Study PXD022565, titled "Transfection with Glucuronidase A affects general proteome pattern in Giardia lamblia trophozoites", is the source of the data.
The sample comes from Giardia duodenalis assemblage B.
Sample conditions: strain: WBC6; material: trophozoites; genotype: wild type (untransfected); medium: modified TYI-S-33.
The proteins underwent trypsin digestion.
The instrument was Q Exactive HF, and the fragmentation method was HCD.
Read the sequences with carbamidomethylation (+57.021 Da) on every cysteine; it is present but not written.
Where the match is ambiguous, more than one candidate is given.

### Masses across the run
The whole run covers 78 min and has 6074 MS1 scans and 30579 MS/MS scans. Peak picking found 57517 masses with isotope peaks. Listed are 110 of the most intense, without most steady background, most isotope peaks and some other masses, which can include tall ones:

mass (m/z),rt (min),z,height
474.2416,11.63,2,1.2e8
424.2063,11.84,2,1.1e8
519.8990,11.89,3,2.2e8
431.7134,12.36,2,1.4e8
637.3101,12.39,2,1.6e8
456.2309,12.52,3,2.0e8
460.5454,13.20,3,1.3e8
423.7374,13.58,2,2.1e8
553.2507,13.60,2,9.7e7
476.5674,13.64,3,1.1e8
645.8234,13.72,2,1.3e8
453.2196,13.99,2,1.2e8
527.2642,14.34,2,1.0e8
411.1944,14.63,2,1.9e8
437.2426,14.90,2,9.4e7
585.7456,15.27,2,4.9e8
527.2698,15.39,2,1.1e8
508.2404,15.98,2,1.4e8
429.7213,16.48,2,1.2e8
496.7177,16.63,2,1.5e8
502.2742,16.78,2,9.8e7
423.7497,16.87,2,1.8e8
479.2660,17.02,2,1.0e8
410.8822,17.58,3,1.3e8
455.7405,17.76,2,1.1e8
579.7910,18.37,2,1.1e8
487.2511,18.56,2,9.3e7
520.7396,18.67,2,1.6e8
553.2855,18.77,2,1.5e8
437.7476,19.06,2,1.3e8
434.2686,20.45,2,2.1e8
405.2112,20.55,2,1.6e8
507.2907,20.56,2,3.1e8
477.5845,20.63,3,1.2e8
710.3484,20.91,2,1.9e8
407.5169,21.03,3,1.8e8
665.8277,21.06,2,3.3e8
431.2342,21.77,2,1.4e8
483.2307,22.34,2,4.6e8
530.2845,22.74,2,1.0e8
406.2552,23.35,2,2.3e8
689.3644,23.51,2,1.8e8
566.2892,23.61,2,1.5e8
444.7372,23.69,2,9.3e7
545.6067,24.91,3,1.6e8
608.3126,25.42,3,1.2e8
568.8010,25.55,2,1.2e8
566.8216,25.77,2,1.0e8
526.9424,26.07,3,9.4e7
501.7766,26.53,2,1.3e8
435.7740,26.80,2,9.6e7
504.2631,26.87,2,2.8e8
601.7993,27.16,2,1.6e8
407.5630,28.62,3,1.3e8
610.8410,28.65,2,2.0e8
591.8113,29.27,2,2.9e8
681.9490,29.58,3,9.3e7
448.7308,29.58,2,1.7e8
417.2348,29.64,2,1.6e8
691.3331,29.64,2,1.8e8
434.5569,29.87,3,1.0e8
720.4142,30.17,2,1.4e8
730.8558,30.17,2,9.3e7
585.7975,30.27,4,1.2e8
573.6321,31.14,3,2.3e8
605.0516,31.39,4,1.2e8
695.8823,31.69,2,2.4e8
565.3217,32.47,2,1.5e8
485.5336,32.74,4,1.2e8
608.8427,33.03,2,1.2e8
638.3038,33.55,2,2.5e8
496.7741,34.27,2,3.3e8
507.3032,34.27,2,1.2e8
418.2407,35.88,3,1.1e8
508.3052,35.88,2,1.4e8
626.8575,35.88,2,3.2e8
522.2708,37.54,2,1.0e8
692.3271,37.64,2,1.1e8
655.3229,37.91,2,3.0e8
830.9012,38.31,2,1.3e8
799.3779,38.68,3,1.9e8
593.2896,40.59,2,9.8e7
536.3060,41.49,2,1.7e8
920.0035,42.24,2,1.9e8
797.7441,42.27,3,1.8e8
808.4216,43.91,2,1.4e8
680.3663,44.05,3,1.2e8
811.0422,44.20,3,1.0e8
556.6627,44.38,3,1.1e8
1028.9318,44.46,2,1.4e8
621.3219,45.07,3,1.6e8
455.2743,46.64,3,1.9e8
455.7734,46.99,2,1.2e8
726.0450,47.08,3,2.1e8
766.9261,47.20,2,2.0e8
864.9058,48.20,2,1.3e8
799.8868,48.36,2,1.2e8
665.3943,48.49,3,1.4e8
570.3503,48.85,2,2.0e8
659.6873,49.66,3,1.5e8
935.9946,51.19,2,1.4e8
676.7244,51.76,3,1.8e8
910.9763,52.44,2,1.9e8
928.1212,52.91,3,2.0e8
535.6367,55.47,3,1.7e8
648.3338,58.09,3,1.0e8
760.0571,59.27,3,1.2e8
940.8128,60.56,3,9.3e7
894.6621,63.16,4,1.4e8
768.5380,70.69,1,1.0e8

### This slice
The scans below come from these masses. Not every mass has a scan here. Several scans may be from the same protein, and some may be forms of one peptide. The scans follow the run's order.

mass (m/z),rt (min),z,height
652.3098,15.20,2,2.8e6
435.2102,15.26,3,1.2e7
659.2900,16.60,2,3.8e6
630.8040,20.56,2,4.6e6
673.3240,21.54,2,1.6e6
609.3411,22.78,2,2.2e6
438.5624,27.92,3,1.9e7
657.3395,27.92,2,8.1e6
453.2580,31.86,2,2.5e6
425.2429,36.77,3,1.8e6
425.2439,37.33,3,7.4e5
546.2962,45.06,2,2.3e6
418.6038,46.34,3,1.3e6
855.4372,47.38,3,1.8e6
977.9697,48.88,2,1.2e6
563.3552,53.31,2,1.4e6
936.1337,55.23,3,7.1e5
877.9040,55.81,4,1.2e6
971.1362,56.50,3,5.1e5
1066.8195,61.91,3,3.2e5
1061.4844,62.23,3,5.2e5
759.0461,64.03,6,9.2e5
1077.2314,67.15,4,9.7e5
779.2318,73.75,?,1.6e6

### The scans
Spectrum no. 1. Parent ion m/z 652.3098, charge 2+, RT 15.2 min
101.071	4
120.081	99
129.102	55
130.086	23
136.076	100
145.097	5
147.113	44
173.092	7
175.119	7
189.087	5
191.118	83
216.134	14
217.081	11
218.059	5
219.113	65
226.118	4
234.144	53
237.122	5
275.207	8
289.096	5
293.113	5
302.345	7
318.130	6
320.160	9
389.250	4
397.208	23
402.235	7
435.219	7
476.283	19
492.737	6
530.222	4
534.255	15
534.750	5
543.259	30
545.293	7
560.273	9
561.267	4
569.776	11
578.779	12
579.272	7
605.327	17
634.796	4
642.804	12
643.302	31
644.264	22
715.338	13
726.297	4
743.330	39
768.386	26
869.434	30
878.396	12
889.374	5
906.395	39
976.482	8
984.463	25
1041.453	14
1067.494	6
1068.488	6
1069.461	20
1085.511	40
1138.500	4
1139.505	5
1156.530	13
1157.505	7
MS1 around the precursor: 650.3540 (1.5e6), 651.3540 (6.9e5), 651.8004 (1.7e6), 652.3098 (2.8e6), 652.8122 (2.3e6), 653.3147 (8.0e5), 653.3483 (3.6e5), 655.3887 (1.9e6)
Top candidate: FATDTYESNKK (high)
Explained peaks: Imm-Y 136.08, Imm-F 120.08, a2 191.12, b2 219.11, y1-H2O 129.10, y1 147.11, y9 1085.51, prec-H2O^2+ 643.30, y7 869.43, y9^2+ 543.26, y6 768.39, y8 984.46, y1-NH3 130.09, y4 476.28, y5 605.33, y9-H2O^2+ 534.26, y10^2+ 578.78, internal TD 217.08, y10-H2O^2+ 569.78, b3 320.16, y2 275.21, b10 1157.51, y7^2+ 435.22, internal AT 173.09, y9-NH3 1068.49, y8^2+ 492.74, internal TDT 318.13, y9-H2O 1067.49, internal TD-CO 189.09, y9-NH3^2+ 534.75, internal YE 293.11, internal AT-CO 145.10, b10-H2O 1139.51, y3 389.25

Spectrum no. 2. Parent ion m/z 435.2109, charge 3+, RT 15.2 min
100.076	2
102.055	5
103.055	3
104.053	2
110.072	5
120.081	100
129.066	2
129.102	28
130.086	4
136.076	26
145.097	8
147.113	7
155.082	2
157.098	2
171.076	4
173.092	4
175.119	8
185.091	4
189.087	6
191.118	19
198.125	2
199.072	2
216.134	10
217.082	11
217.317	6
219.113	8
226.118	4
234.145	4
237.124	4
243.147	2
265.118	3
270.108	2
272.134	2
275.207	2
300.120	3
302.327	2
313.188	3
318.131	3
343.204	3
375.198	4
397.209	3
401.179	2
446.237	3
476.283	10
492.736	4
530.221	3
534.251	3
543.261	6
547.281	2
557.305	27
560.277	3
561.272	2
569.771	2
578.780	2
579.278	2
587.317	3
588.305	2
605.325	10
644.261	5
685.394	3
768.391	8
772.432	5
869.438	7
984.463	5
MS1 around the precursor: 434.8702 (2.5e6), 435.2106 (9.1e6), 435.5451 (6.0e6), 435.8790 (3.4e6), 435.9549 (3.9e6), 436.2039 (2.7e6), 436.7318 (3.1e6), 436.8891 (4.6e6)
Same neutral mass as scan 1, in a different charge state and at about the same time. Recurring here: that scan's y4, y5, y6, y7, y8, y8^2+, y9^2+ and y10^2+.
Top candidate: FATDTYESNKK (high)
Explained peaks: Imm-F 120.08, y1-H2O 129.10, Imm-Y 136.08, a2 191.12, internal TD 217.08, y5 605.33, y4 476.28, b2 219.11, y6 768.39, internal AT-CO 145.10, y1 147.11, y7 869.44, y9^2+ 543.26, internal TD-CO 189.09, y8 984.46, Imm-E 102.06, y1-NH3 130.09, internal AT 173.09, internal TY-CO 237.12, y8^2+ 492.74, y5-H2O 587.32, internal TY 265.12, internal TDT 318.13, internal TDT-H2O 300.12, y9-H2O^2+ 534.25, internal AT-H2O 155.08, y10-H2O^2+ 569.77, y10^2+ isotope 579.28, internal TD-H2O 199.07, y2 275.21, y10^2+ 578.78, internal NK 243.15, y5-NH3 588.31

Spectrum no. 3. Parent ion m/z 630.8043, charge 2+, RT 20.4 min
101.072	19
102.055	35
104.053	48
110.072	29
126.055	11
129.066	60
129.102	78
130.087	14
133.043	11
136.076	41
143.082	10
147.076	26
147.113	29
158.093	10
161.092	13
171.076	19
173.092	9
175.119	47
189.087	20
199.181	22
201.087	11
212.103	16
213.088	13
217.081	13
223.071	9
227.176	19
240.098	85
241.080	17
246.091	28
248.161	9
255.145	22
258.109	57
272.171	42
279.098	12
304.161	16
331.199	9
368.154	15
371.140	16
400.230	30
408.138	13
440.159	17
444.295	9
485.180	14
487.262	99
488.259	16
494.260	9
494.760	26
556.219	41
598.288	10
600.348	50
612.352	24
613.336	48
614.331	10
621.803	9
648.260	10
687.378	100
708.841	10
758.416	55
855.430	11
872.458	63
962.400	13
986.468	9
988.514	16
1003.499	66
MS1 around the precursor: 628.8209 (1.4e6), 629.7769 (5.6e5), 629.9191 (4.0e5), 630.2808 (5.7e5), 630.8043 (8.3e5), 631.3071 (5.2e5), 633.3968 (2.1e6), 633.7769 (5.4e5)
Top candidate: EQMNASISGAPR (high)
Explained peaks: y7 687.38, y5 487.26, b2-H2O 240.10, y10 1003.50, y9 872.46, internal GA 129.07, b2 258.11, y8 758.42, y6 600.35, Imm-M 104.05, y1 175.12, y2 272.17, b5-H2O 556.22, a1 102.06, y4 400.23, internal MN 246.09, y2-NH3 255.15, Imm-Q 101.07, b2-NH3 241.08, b3-H2O 371.14, b4-H2O 485.18, y9-NH3 855.43, y1-NH3 158.09, y10-NH3 986.47, prec-H2O^2+ 621.80

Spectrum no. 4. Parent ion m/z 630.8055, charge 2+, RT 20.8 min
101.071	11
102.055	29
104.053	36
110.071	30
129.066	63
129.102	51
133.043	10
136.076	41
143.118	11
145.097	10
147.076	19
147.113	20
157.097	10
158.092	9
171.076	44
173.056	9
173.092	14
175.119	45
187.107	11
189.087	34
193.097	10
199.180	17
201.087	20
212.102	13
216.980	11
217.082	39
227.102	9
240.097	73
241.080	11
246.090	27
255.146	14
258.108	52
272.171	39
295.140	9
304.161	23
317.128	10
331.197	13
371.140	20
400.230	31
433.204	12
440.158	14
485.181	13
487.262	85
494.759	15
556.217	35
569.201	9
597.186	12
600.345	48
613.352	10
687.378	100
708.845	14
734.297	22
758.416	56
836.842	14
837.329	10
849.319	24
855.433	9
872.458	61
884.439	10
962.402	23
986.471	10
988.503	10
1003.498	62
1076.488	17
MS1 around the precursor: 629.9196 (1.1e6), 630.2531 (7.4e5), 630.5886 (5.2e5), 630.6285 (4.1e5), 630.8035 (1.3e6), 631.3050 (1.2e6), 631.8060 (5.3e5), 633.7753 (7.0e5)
Same precursor as scan 3 and at about the same time. The peaks in common include scan 3's y2, y4, y5, y6, y7, y8, y9 and y10.
Top candidate: EQMNASISGAPR (high)
Explained peaks: y7 687.38, y5 487.26, b2-H2O 240.10, internal GA 129.07, y10 1003.50, y9 872.46, y8 758.42, b2 258.11, y6 600.35, y1 175.12, y2 272.17, Imm-M 104.05, b5-H2O 556.22, y4 400.23, a1 102.06, internal MN 246.09, b3-H2O 371.14, y2-NH3 255.15, b4-H2O 485.18, b2-NH3 241.08, Imm-Q 101.07, internal MNA 317.13, y10-NH3 986.47, y1-NH3 158.09, y9-NH3 855.43
Probable second peptide in the scan: TDDGDDGHLIDGEDEER [z=3] - b2 217.08, y2 304.16, y3 433.20, y6 734.30, y7 849.32, y8 962.40

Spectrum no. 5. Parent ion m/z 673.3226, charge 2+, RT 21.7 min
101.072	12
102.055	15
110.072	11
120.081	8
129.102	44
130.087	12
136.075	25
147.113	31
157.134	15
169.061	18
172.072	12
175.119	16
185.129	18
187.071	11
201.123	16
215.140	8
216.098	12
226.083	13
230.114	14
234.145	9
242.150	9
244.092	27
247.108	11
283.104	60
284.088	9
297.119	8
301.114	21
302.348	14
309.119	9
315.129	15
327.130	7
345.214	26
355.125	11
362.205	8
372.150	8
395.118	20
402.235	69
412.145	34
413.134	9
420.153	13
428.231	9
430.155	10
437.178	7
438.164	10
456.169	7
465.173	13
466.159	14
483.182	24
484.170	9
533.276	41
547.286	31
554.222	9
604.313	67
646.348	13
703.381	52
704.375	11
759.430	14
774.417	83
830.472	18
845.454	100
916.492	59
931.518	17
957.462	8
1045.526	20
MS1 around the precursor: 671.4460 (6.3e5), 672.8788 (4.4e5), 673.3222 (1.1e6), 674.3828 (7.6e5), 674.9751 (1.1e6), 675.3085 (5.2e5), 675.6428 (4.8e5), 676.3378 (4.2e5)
Top candidate: EGNEAAAVAMGPTK (high)
Explained peaks: y9 845.45, y8 774.42, y4 402.24, y6 604.31, b3-H2O 283.10, y10 916.49, y7 703.38, y1-H2O 129.10, y5 533.28, b4-H2O 412.15, y1 147.11, internal NE 244.09, y3 345.21, b5-H2O 483.18, b3 301.11, y11 1045.53, b2-H2O 169.06, a1 102.06, internal NEA 315.13, internal NE-H2O 226.08, internal GN 172.07, y1-NH3 130.09, internal NE-CO 216.10, b2 187.07, b4 430.16, b6-H2O 554.22, b5-NH3 484.17, b4-NH3 413.13, internal AAV 242.15, b3-NH3 284.09, internal NEA-H2O 297.12, internal GNEA 372.15

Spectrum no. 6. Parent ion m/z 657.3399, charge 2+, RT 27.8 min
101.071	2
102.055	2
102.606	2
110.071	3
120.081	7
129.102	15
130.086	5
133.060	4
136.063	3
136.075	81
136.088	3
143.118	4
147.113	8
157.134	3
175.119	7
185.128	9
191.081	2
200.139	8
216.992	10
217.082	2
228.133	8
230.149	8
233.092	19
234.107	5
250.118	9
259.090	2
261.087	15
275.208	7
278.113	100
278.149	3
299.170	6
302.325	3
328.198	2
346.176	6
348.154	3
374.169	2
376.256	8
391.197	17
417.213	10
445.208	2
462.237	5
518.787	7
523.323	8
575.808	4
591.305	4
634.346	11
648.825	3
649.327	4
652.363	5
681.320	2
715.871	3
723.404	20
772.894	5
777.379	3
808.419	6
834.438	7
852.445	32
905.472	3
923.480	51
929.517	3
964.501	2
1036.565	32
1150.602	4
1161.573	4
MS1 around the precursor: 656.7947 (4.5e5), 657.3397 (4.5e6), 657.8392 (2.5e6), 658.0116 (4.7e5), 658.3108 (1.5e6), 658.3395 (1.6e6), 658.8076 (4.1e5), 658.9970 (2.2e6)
Top candidate: YNLAEAEFTKK (high)
Explained peaks: b2 278.11, Imm-Y 136.08, y8 923.48, y9 1036.57, y7 852.45, y6 723.40, b3 391.20, y1-H2O 129.10, b2-NH3 261.09, a2 250.12, internal LA 185.13, internal TK 230.15, y1 147.11, y3 376.26, internal NL 228.13, y4 523.32, internal NL-CO 200.14, Imm-F 120.08, y9^2+ 518.79, y2 275.21, y7-H2O 834.44, internal NLA 299.17, y5 652.36, y1-NH3 130.09, b4 462.24, y10 1150.60, y10^2+ 575.81, prec-NH3^2+ isotope 649.33, internal LA-CO 157.13, internal AEF 348.15, prec-NH3^2+ 648.83, y8-H2O 905.47, b4-NH3 445.21, b3-NH3 374.17, Imm-E 102.06

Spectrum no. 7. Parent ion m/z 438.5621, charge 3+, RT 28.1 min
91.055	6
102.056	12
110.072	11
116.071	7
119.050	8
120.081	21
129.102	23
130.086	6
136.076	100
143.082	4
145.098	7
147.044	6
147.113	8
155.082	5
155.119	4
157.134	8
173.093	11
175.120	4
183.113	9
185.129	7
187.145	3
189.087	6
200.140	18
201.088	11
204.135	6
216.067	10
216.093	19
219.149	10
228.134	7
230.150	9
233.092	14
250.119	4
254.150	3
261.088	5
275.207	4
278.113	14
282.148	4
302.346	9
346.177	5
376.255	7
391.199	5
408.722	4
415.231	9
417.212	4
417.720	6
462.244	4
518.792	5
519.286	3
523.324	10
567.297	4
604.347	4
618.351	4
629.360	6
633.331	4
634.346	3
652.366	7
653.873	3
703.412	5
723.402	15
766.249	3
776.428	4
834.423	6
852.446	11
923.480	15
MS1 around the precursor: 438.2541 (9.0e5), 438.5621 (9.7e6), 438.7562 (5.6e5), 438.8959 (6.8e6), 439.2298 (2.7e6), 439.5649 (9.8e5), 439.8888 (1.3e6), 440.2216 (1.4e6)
The same neutral mass as scan 6, at another charge and at about the same time. The peaks in common include that scan's y2, y3, y4, y5, y6, y7, y8 and y9^2+.
Top candidate: YNLAEAEFTKK (high)
Explained peaks: Imm-Y 136.08, y1-H2O 129.10, Imm-F 120.08, internal NL-CO 200.14, y6 723.40, y8 923.48, b2 278.11, Imm-E 102.06, internal AE 201.09, y7 852.45, internal AE-CO 173.09, y4 523.32, internal TK 230.15, internal LA-CO 157.13, y1 147.11, internal LA 185.13, y3 376.26, y5 652.37, internal NL 228.13, y1-NH3 130.09, y7-H2O^2+ 417.72, b2-NH3 261.09, b3 391.20, y9^2+ 518.79, a2 250.12, y2 275.21, y8^2+ 462.24, y10-NH3^2+ 567.30

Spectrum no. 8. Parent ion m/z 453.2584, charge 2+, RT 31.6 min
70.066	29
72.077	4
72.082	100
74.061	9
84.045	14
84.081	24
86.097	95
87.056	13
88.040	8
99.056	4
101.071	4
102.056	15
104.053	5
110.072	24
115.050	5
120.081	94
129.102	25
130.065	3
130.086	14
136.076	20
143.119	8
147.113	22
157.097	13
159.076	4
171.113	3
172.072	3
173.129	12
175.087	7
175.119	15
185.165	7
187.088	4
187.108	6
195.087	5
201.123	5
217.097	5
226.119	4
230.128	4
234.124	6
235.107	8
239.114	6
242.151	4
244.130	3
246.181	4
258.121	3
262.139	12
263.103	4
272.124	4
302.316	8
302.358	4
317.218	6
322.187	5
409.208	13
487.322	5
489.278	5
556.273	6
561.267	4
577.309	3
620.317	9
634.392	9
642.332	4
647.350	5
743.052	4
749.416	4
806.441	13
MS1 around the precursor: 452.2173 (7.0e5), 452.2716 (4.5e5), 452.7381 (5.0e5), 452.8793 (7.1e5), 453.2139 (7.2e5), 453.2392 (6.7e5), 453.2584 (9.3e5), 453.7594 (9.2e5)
Top candidate: VGDFGLAVK (high)
Source protein: Serine/threonine-protein kinase PLK (QR46_0134, A0A132P0G7)
Explained peaks: Imm-V 72.08, Imm-L/I 86.10, Imm-F 120.08, a2 129.10, Imm-K-NH3 84.08, y1 147.11, y1-NH3 130.09, y8 806.44, b2 157.10, y6 634.39, Imm-D 88.04, internal GL-CO 143.12, internal DF-CO 235.11, y3 317.22, y5 487.32, y7 749.42, internal GLA 242.15, b3 272.12, y2 246.18, internal DF 263.10, internal GL 171.11, a3 244.13

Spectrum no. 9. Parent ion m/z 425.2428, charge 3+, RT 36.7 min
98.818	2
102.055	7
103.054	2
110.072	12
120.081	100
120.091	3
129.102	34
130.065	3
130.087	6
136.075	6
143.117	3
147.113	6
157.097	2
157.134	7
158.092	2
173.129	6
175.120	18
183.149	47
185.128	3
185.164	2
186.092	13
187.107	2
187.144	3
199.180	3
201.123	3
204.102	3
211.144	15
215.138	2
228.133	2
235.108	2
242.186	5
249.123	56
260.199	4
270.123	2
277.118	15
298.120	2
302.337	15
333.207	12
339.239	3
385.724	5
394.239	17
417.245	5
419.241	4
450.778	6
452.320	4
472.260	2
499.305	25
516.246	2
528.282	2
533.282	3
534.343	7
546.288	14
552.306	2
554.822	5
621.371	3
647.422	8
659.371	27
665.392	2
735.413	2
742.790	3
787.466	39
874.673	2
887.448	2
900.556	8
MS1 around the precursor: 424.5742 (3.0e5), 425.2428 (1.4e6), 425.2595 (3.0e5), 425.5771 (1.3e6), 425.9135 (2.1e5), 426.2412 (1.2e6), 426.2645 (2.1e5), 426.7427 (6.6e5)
Top candidate: FEPIKIEIER (high)
Explained peaks: Imm-F 120.08, a2 249.12, internal PI-CO 183.15, y6 787.47, y5 659.37, y8^2+ 499.31, y1 175.12, y6^2+ 394.24, b2 277.12, internal PI 211.14, y4 546.29, y8^3+ 333.21, y7 900.56, Imm-E 102.06, y7^2+ 450.78, y9-H2O^2+ 554.82, internal IK 242.19, y6-NH3^2+ 385.72, y3 417.25, prec-H2O^3+ 419.24, internal PIKI 452.32, internal PIK 339.24, y4-H2O 528.28, y1-NH3 158.09

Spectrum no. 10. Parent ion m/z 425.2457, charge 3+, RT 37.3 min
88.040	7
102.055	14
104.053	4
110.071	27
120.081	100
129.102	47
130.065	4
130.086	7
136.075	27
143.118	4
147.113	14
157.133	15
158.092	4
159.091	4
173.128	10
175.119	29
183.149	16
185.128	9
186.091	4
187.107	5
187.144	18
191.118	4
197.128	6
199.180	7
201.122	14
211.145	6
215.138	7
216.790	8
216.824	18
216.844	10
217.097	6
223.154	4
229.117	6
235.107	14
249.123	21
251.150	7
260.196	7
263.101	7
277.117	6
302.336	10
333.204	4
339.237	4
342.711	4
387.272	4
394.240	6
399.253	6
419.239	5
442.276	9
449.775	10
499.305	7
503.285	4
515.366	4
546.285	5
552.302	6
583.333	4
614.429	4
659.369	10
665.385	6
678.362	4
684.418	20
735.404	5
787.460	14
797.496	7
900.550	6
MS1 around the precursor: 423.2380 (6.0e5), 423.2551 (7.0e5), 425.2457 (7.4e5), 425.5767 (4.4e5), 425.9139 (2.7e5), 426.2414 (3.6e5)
The same precursor as scan 9. Recurring here: that scan's y1, y4, y5, y6, y6^2+, y7, y8^2+ and y8^3+.
Top candidate: FEPIKIEIER (fairly high)
Explained peaks: Imm-F 120.08, y1 175.12, a2 249.12, Imm-E 102.06, y6 787.46, y5 659.37, y8^2+ 499.31, b2 277.12, y6^2+ 394.24, y7 900.55, y4 546.29, prec-H2O^3+ 419.24, y8^3+ 333.20, y1-NH3 158.09, internal PIK 339.24

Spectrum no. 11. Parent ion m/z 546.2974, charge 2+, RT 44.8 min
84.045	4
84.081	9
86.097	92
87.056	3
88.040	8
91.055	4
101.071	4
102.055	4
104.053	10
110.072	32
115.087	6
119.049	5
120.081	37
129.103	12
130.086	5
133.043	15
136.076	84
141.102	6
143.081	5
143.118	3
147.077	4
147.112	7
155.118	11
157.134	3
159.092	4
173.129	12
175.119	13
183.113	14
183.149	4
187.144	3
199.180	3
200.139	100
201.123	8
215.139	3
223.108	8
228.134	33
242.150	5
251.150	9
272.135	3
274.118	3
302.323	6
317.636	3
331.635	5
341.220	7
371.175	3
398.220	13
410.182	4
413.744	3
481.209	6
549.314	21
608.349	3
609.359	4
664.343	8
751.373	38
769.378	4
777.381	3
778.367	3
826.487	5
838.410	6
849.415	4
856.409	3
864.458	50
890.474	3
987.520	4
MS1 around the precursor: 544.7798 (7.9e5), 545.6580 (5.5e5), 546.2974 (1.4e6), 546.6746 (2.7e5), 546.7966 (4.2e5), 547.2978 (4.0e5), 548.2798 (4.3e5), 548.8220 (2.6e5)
Top candidate: NIISDFINR (high)
Explained peaks: a2 200.14, Imm-L/I 86.10, y7 864.46, y6 751.37, Imm-F 120.08, b2 228.13, y4 549.31, internal IS-H2O 183.11, y1 175.12, internal IS-CO 173.13, internal IS 201.12, Imm-D 88.04, y5 664.34, b3 341.22, y2-NH3 272.14, a1 87.06

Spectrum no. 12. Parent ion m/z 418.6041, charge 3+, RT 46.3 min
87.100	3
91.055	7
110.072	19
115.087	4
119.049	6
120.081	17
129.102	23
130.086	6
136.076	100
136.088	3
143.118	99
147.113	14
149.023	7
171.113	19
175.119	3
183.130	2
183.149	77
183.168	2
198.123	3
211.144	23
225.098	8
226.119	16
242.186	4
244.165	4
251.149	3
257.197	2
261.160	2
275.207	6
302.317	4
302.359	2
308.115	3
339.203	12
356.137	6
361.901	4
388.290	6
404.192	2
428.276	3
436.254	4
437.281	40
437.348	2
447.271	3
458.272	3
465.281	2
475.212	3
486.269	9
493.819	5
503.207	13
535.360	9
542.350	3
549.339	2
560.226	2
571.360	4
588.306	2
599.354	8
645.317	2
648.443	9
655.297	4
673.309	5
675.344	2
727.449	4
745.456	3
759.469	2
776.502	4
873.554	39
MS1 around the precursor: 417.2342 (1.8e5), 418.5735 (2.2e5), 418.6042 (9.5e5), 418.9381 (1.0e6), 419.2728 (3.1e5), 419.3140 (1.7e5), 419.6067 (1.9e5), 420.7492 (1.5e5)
Top candidate: GLPLPQLFLKK (high)
Source protein: Serine/threonine-protein kinase PLK (QR46_0134, A0A132P0G7)
Explained peaks: a2 143.12, y7^2+ 437.28, y7 873.55, y1-H2O 129.10, b2 171.11, Imm-F 120.08, y1 147.11, internal LPQ 339.20, internal PQLF 486.27, y4 535.36, y5 648.44, internal PQLFL 599.35, y1-NH3 130.09, y3 388.29, y2 275.21, y8^2+ 493.82, internal PLPQ 436.25, y6 776.50, internal PQLFLK 727.45, y9^3+ 361.90, y9^2+ 542.35, internal PLPQL 549.34, y6-NH3 759.47, y2-H2O 257.20

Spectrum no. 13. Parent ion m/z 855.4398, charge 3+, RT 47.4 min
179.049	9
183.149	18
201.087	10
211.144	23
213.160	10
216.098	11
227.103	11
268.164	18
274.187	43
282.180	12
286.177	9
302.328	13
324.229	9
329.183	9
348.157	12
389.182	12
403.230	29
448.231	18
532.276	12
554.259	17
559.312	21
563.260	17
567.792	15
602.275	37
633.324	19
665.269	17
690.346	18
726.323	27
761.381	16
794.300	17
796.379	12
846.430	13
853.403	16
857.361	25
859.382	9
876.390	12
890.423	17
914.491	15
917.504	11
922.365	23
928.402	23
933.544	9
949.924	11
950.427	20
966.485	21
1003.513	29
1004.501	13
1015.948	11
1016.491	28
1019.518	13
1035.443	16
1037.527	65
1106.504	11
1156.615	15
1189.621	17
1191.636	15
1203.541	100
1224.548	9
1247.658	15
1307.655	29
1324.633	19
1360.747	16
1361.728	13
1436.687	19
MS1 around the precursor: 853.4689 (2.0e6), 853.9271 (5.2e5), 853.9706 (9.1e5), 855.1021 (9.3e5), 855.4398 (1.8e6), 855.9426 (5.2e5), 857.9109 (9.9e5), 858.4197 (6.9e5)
Top candidate: LSEAHSVELAPLLPALQECTNDR at M+1 (fairly high)
Explained peaks: y10 1203.54, b10 1037.53, y10^2+ 602.28, y7 922.37, b9 966.49, y6 794.30, y5 665.27, b8 853.40, b13 1360.75, y8 1035.44, b11^2+ 567.79, b12 1247.66, b10-H2O 1019.52, y18-H2O^2+ 1004.50, internal LAP 282.18, internal PLL 324.23

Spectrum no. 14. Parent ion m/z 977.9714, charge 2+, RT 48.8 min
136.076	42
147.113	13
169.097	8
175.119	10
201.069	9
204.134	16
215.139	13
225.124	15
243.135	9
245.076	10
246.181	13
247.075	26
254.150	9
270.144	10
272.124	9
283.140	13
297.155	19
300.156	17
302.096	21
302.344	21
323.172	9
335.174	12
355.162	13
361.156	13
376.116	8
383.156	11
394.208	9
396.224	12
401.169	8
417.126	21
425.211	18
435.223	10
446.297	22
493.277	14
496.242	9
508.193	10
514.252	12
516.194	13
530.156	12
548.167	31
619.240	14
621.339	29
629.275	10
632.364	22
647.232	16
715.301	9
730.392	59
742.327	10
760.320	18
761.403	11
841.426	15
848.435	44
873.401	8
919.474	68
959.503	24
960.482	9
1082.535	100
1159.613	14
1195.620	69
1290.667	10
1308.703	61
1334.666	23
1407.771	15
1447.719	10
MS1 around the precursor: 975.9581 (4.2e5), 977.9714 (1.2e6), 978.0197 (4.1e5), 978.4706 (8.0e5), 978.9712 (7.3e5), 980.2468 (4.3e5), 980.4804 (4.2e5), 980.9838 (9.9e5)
Top candidate: MDEGDVLLYASEGESIVK (high)
Explained peaks: y10 1082.54, y11 1195.62, y9 919.47, y12 1308.70, y8 848.44, Imm-Y 136.08, b5 548.17, b2 247.08, y4 446.30, y6 632.36, internal DEGD 417.13, internal DEG 302.10, b7 760.32, b6 647.23, y13 1407.77, a6 619.24, y1 147.11, y2 246.18, b5-H2O 530.16, y7 761.40, internal LYAS 435.22, internal DE 245.08, internal GDV 272.12, internal EGDV 401.17, b8 873.40, b3 376.12

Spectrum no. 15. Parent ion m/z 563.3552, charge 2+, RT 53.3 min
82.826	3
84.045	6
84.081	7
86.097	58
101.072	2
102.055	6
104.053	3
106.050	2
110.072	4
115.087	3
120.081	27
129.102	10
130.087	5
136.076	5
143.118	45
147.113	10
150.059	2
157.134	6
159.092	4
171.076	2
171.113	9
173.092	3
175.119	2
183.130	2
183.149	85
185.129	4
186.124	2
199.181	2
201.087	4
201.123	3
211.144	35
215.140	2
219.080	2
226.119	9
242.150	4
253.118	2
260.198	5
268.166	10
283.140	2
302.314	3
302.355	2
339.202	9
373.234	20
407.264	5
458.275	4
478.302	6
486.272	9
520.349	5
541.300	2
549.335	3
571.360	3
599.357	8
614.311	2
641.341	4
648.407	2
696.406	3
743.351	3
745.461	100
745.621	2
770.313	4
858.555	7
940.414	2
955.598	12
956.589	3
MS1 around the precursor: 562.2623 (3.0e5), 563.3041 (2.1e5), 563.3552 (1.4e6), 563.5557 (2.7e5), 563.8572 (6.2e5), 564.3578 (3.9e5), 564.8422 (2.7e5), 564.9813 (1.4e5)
Against scan 12, this peptide measures about 128.09 Da lighter. The peaks in common include that scan's b2 and y1. Moved by the same mass: scan 12's y3 to 260.20 (y2 here), y4 to 407.26 (y3 here), y5 to 520.35 (y4 here), y6 to 648.41 (y5 here), y7 to 745.46 (y6 here).
Top candidate: GLPLPQLFLK (high)
Source protein: Serine/threonine-protein kinase PLK (QR46_0134, A0A132P0G7)
Explained peaks: y6 745.46, internal LP-CO 183.15, Imm-L/I 86.10, a2 143.12, internal LP 211.14, Imm-F 120.08, y6^2+ 373.23, y8 955.60, b3 268.17, y1 147.11, y1-H2O 129.10, internal PQ 226.12, internal LPQ 339.20, b2 171.11, internal PQLF 486.27, internal PQLFL 599.36, Imm-K-NH3 84.08, Imm-Q-NH3 84.05, b5 478.30, y4 520.35, y1-NH3 130.09, y3 407.26, y2 260.20, internal QL 242.15, internal PLPQLF 696.41, Imm-Q 101.07, y5 648.41

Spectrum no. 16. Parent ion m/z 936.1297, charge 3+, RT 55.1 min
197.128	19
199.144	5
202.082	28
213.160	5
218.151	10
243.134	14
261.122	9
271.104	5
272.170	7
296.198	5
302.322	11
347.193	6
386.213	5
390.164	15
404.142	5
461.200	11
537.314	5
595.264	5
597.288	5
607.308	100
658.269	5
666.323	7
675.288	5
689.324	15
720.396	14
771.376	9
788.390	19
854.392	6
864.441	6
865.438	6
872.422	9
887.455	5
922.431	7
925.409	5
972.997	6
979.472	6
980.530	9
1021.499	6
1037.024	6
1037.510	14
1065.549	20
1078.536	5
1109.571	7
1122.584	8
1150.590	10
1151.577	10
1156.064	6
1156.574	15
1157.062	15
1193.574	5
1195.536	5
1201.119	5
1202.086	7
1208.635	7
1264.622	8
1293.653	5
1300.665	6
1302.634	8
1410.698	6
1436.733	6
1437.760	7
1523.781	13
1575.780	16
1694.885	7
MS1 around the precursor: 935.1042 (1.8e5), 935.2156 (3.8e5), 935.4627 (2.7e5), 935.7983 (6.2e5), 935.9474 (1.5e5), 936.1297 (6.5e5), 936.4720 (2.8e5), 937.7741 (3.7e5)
Top candidate: NSSDTGLGGAASGGHVDIVEFLIPYEAK at M+2 (fairly high)
Explained peaks: y5 607.31, b2 202.08, y21^2+ 1065.55, internal PYE 390.16, y6 720.40, internal PYEA 461.20, y2 218.15, y23^2+ 1150.59, y8 980.53, a3 261.12, y9 1109.57, y10 1208.64, y18^2+ 973.00, y20^2+ 1037.02, y3 347.19, b3-H2O 271.10, b7 675.29, b4 404.14, internal IV 213.16, b7-NH3 658.27, y26-NH3^2+ 1293.65, y24^2+ 1201.12

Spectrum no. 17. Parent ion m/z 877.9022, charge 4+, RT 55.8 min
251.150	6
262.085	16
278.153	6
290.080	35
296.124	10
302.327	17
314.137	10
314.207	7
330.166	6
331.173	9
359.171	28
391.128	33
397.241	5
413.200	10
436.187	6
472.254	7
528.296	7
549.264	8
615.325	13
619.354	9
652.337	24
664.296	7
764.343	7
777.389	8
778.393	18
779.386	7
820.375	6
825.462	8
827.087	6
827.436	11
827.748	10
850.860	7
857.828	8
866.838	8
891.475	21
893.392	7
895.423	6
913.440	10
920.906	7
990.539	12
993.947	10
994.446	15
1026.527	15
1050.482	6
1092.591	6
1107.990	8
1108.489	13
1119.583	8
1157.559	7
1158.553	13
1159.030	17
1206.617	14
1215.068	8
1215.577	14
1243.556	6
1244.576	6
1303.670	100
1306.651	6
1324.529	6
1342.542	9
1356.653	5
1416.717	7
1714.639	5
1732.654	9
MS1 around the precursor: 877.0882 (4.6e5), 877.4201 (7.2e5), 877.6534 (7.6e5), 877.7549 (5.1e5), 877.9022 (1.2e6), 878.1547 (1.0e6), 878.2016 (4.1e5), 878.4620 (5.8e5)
Top candidate: CESPEELHWTM(ox)CGTPNFLPSEVIYSHIMK (fairly high)
Source protein: Serine/threonine-protein kinase PLK (QR46_0134, A0A132P0G7)
Explained peaks: y11 1303.67, b2 290.08, internal PNF 359.17, y11^2+ 652.34, y7 891.48, y6 778.39, a2 262.09, y10 1206.62, y5 615.33, y8 990.54, internal PSEV 413.20, y9 1119.58, internal PNFL 472.25, y4 528.30, y2 278.15

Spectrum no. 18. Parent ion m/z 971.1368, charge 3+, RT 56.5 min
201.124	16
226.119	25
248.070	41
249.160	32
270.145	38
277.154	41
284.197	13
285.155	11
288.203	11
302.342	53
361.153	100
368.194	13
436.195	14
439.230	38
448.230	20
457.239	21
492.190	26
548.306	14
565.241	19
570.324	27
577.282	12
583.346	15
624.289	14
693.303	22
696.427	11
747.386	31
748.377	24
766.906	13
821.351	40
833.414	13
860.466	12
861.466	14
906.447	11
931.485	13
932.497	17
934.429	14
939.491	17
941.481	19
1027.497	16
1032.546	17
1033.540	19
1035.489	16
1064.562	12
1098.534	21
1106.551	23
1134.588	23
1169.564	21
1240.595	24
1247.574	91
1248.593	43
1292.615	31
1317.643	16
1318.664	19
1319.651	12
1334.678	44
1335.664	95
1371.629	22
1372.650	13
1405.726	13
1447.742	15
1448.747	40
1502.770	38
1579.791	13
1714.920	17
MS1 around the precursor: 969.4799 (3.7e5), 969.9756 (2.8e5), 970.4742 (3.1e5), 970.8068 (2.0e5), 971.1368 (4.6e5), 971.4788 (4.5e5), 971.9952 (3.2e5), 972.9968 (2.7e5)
Top candidate: LAVIDALYSLSVNSGCPDTIQQECTR at M+1 (fairly high); or LAVIDALYSLSVN(deam)SGCPDTIQQECTR (very low)
The 1 Da shift has two readings: isotope or deamidation.
Explained peaks, taking the likeliest candidate: y10 1247.57, y6 821.35, y5 693.30, y4 565.24, y8 1035.49, b6 583.35, y3 436.20, y10^2+ 624.29, y7 934.43, b3 284.20, b7 696.43

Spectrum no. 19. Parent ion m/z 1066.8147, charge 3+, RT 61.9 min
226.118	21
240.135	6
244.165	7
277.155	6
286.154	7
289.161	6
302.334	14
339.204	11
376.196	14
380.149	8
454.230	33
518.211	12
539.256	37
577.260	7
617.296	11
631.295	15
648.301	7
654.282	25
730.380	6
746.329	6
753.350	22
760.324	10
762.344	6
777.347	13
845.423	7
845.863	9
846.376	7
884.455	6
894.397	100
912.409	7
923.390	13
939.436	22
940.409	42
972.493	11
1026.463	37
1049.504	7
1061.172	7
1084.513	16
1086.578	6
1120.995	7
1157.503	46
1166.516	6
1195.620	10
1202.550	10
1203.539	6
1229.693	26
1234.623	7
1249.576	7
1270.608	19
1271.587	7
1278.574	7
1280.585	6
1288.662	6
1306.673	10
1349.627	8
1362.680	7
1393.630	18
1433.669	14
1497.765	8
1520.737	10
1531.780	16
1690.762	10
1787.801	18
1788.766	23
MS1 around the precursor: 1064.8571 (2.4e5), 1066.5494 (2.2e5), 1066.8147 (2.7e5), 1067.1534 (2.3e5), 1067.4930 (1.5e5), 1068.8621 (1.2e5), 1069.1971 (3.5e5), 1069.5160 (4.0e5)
Top candidate: YGINEAEYP(ox)QIDPPCYIMSWVDYSNR at M+2 (fairly high)
Source protein: Serine/threonine-protein kinase PLK (QR46_0134, A0A132P0G7)
Explained peaks: y14^2+ 894.40, y9 1157.50, b8 940.41, y4 539.26, y8 1026.46, internal QIDP 454.23, y5 654.28, y6 753.35, y7 939.44, y10 1270.61, y14 1787.80, internal PPCYI 631.30, y3 376.20, y11 1433.67, b8-NH3 923.39, b7 777.35, internal PPCY 518.21, b7-NH3 760.32, y13 1690.76, y13^2+ 845.86, b5 577.26, a8 912.41, b6 648.30, internal WV 286.15, internal YI 277.16, y2 289.16

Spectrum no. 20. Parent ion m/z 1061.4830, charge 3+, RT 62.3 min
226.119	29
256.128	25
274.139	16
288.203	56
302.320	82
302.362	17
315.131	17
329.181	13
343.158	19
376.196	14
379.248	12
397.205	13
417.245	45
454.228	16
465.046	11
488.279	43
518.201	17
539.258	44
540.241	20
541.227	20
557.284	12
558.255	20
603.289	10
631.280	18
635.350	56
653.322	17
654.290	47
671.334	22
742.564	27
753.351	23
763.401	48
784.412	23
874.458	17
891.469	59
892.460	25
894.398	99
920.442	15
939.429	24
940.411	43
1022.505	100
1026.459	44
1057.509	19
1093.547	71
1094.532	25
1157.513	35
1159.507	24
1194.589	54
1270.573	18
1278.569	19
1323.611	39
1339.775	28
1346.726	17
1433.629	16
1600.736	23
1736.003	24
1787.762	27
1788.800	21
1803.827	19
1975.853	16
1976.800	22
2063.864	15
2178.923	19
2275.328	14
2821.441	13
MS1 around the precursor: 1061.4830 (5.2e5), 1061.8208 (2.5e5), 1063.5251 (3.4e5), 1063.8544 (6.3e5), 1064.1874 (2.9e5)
Top candidate: YGINEAEYPQIDPPCYIMSWVDYSNR at M+2 (fairly high)
Source protein: Serine/threonine-protein kinase PLK (QR46_0134, A0A132P0G7)
Explained peaks: y14^2+ 894.40, y5 654.29, y4 539.26, y8 1026.46, b8 940.41, y9 1157.51, y14 1787.76, y7 939.43, y6 753.35, y10 1270.57, b6-NH3 631.28, internal NEA 315.13, internal PQID 454.23, y11 1433.63, y3 376.20

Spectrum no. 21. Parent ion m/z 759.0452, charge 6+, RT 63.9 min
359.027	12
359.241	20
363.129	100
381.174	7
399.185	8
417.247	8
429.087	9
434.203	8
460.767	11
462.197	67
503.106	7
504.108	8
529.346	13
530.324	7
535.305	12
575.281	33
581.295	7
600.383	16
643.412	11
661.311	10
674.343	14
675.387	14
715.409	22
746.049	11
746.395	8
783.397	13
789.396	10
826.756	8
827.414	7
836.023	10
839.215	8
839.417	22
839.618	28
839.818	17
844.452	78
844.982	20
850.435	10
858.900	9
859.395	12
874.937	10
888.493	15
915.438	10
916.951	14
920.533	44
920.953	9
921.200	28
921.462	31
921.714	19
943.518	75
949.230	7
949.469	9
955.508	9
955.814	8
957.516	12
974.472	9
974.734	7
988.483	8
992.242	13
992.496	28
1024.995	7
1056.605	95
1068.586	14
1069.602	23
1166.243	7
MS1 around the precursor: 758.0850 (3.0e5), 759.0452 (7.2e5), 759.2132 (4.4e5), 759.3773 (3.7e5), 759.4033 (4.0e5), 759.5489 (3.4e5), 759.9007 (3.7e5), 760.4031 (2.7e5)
Top candidate: ENIPEATIWSMFHQMALALEYCHSPNKPGFKPGEIVIHR at M+1 (low); or EN(deam)IPEATIWSMFHQMALALEYCHSPNKPGFKPGEIVIHR (very low)
The 1 Da shift has two readings: isotope or deamidation.
Explained peaks, taking the likeliest candidate: y8 920.53, y15^2+ 844.98, y16^2+ 888.49, y12^2+ 675.39, y8^2+ 460.77, y19^3+ 746.05, y22^3+ 850.44, y25^3+ 955.51, y21^3+ 826.76

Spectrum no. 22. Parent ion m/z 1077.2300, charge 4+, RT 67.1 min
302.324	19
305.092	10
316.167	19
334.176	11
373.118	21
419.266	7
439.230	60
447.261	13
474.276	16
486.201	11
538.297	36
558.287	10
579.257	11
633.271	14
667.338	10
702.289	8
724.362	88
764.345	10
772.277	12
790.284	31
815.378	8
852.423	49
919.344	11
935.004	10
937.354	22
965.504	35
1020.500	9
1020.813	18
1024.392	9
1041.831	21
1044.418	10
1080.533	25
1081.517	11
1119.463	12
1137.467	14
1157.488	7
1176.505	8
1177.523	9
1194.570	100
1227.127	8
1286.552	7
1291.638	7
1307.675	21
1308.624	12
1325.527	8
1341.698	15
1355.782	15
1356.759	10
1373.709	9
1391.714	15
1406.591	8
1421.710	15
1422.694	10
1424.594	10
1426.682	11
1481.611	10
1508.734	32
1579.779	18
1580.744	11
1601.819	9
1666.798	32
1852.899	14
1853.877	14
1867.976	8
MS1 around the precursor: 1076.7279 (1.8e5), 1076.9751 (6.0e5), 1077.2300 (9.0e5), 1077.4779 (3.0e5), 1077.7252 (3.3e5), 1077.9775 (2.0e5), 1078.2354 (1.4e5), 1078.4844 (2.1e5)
Top candidate: GSCPCDIFSIGMVGYAMMTNSTAWSASNINDLQGEVYTR at M+2 (fairly high)
Explained peaks: y10 1194.57, y6 724.36, y3 439.23, y7 852.42, y4 538.30, y8 965.50, y15 1666.80, y13 1508.73, b7 790.28, y9 1080.53, b8 937.35, internal PCD 373.12, y11 1307.68, y14 1579.78, y12 1421.71, y16 1852.90, b10 1137.47, internal PCDIF 633.27, b7-H2O 772.28, b10-H2O 1119.46, b8-H2O 919.34, y5^2+ 334.18, internal PCDI 486.20, b14 1481.61, b3 305.09, b13 1424.59, y5 667.34, b9 1024.39, b11-H2O 1176.51, b12 1325.53, b13-H2O 1406.59, y23-NH3^2+ 1286.55

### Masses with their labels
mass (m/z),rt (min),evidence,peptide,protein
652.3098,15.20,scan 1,FATDTYESNKK,-
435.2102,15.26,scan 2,FATDTYESNKK,-
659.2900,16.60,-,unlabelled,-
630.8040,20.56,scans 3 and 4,EQMNASISGAPR,-
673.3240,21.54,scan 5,EGNEAAAVAMGPTK,-
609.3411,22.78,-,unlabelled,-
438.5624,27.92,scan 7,YNLAEAEFTKK,-
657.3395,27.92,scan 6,YNLAEAEFTKK,-
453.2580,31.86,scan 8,VGDFGLAVK,Serine/threonine-protein kinase PLK (A0A132P0G7)
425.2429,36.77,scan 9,FEPIKIEIER,-
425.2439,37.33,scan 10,FEPIKIEIER,-
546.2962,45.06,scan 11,NIISDFINR,-
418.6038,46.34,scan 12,GLPLPQLFLKK,Serine/threonine-protein kinase PLK (A0A132P0G7)
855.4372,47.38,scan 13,LSEAHSVELAPLLPALQECTNDR at M+1,-
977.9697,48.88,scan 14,MDEGDVLLYASEGESIVK,-
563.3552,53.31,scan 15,GLPLPQLFLK,Serine/threonine-protein kinase PLK (A0A132P0G7)
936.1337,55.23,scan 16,NSSDTGLGGAASGGHVDIVEFLIPYEAK at M+2,-
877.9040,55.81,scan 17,CESPEELHWTM(ox)CGTPNFLPSEVIYSHIMK,Serine/threonine-protein kinase PLK (A0A132P0G7)
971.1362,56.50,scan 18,LAVIDALYSLSVNSGCPDTIQQECTR at M+1,-
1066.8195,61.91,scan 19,YGINEAEYP(ox)QIDPPCYIMSWVDYSNR at M+2,Serine/threonine-protein kinase PLK (A0A132P0G7)
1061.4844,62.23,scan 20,YGINEAEYPQIDPPCYIMSWVDYSNR at M+2,Serine/threonine-protein kinase PLK (A0A132P0G7)
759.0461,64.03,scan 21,ENIPEATIWSMFHQMALALEYCHSPNKPGFKPGEIVIHR at M+1 (only a guess),-
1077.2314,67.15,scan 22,GSCPCDIFSIGMVGYAMMTNSTAWSASNINDLQGEVYTR at M+2,-
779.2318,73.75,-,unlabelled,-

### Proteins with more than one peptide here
- Scans 8, 12, 15, 17, 19 and 20: 5 peptides of Serine/threonine-protein kinase PLK (QR46_0134, A0A132P0G7). These scans cover residues 180-217, 439-464 and 575-585 of its 697 residues.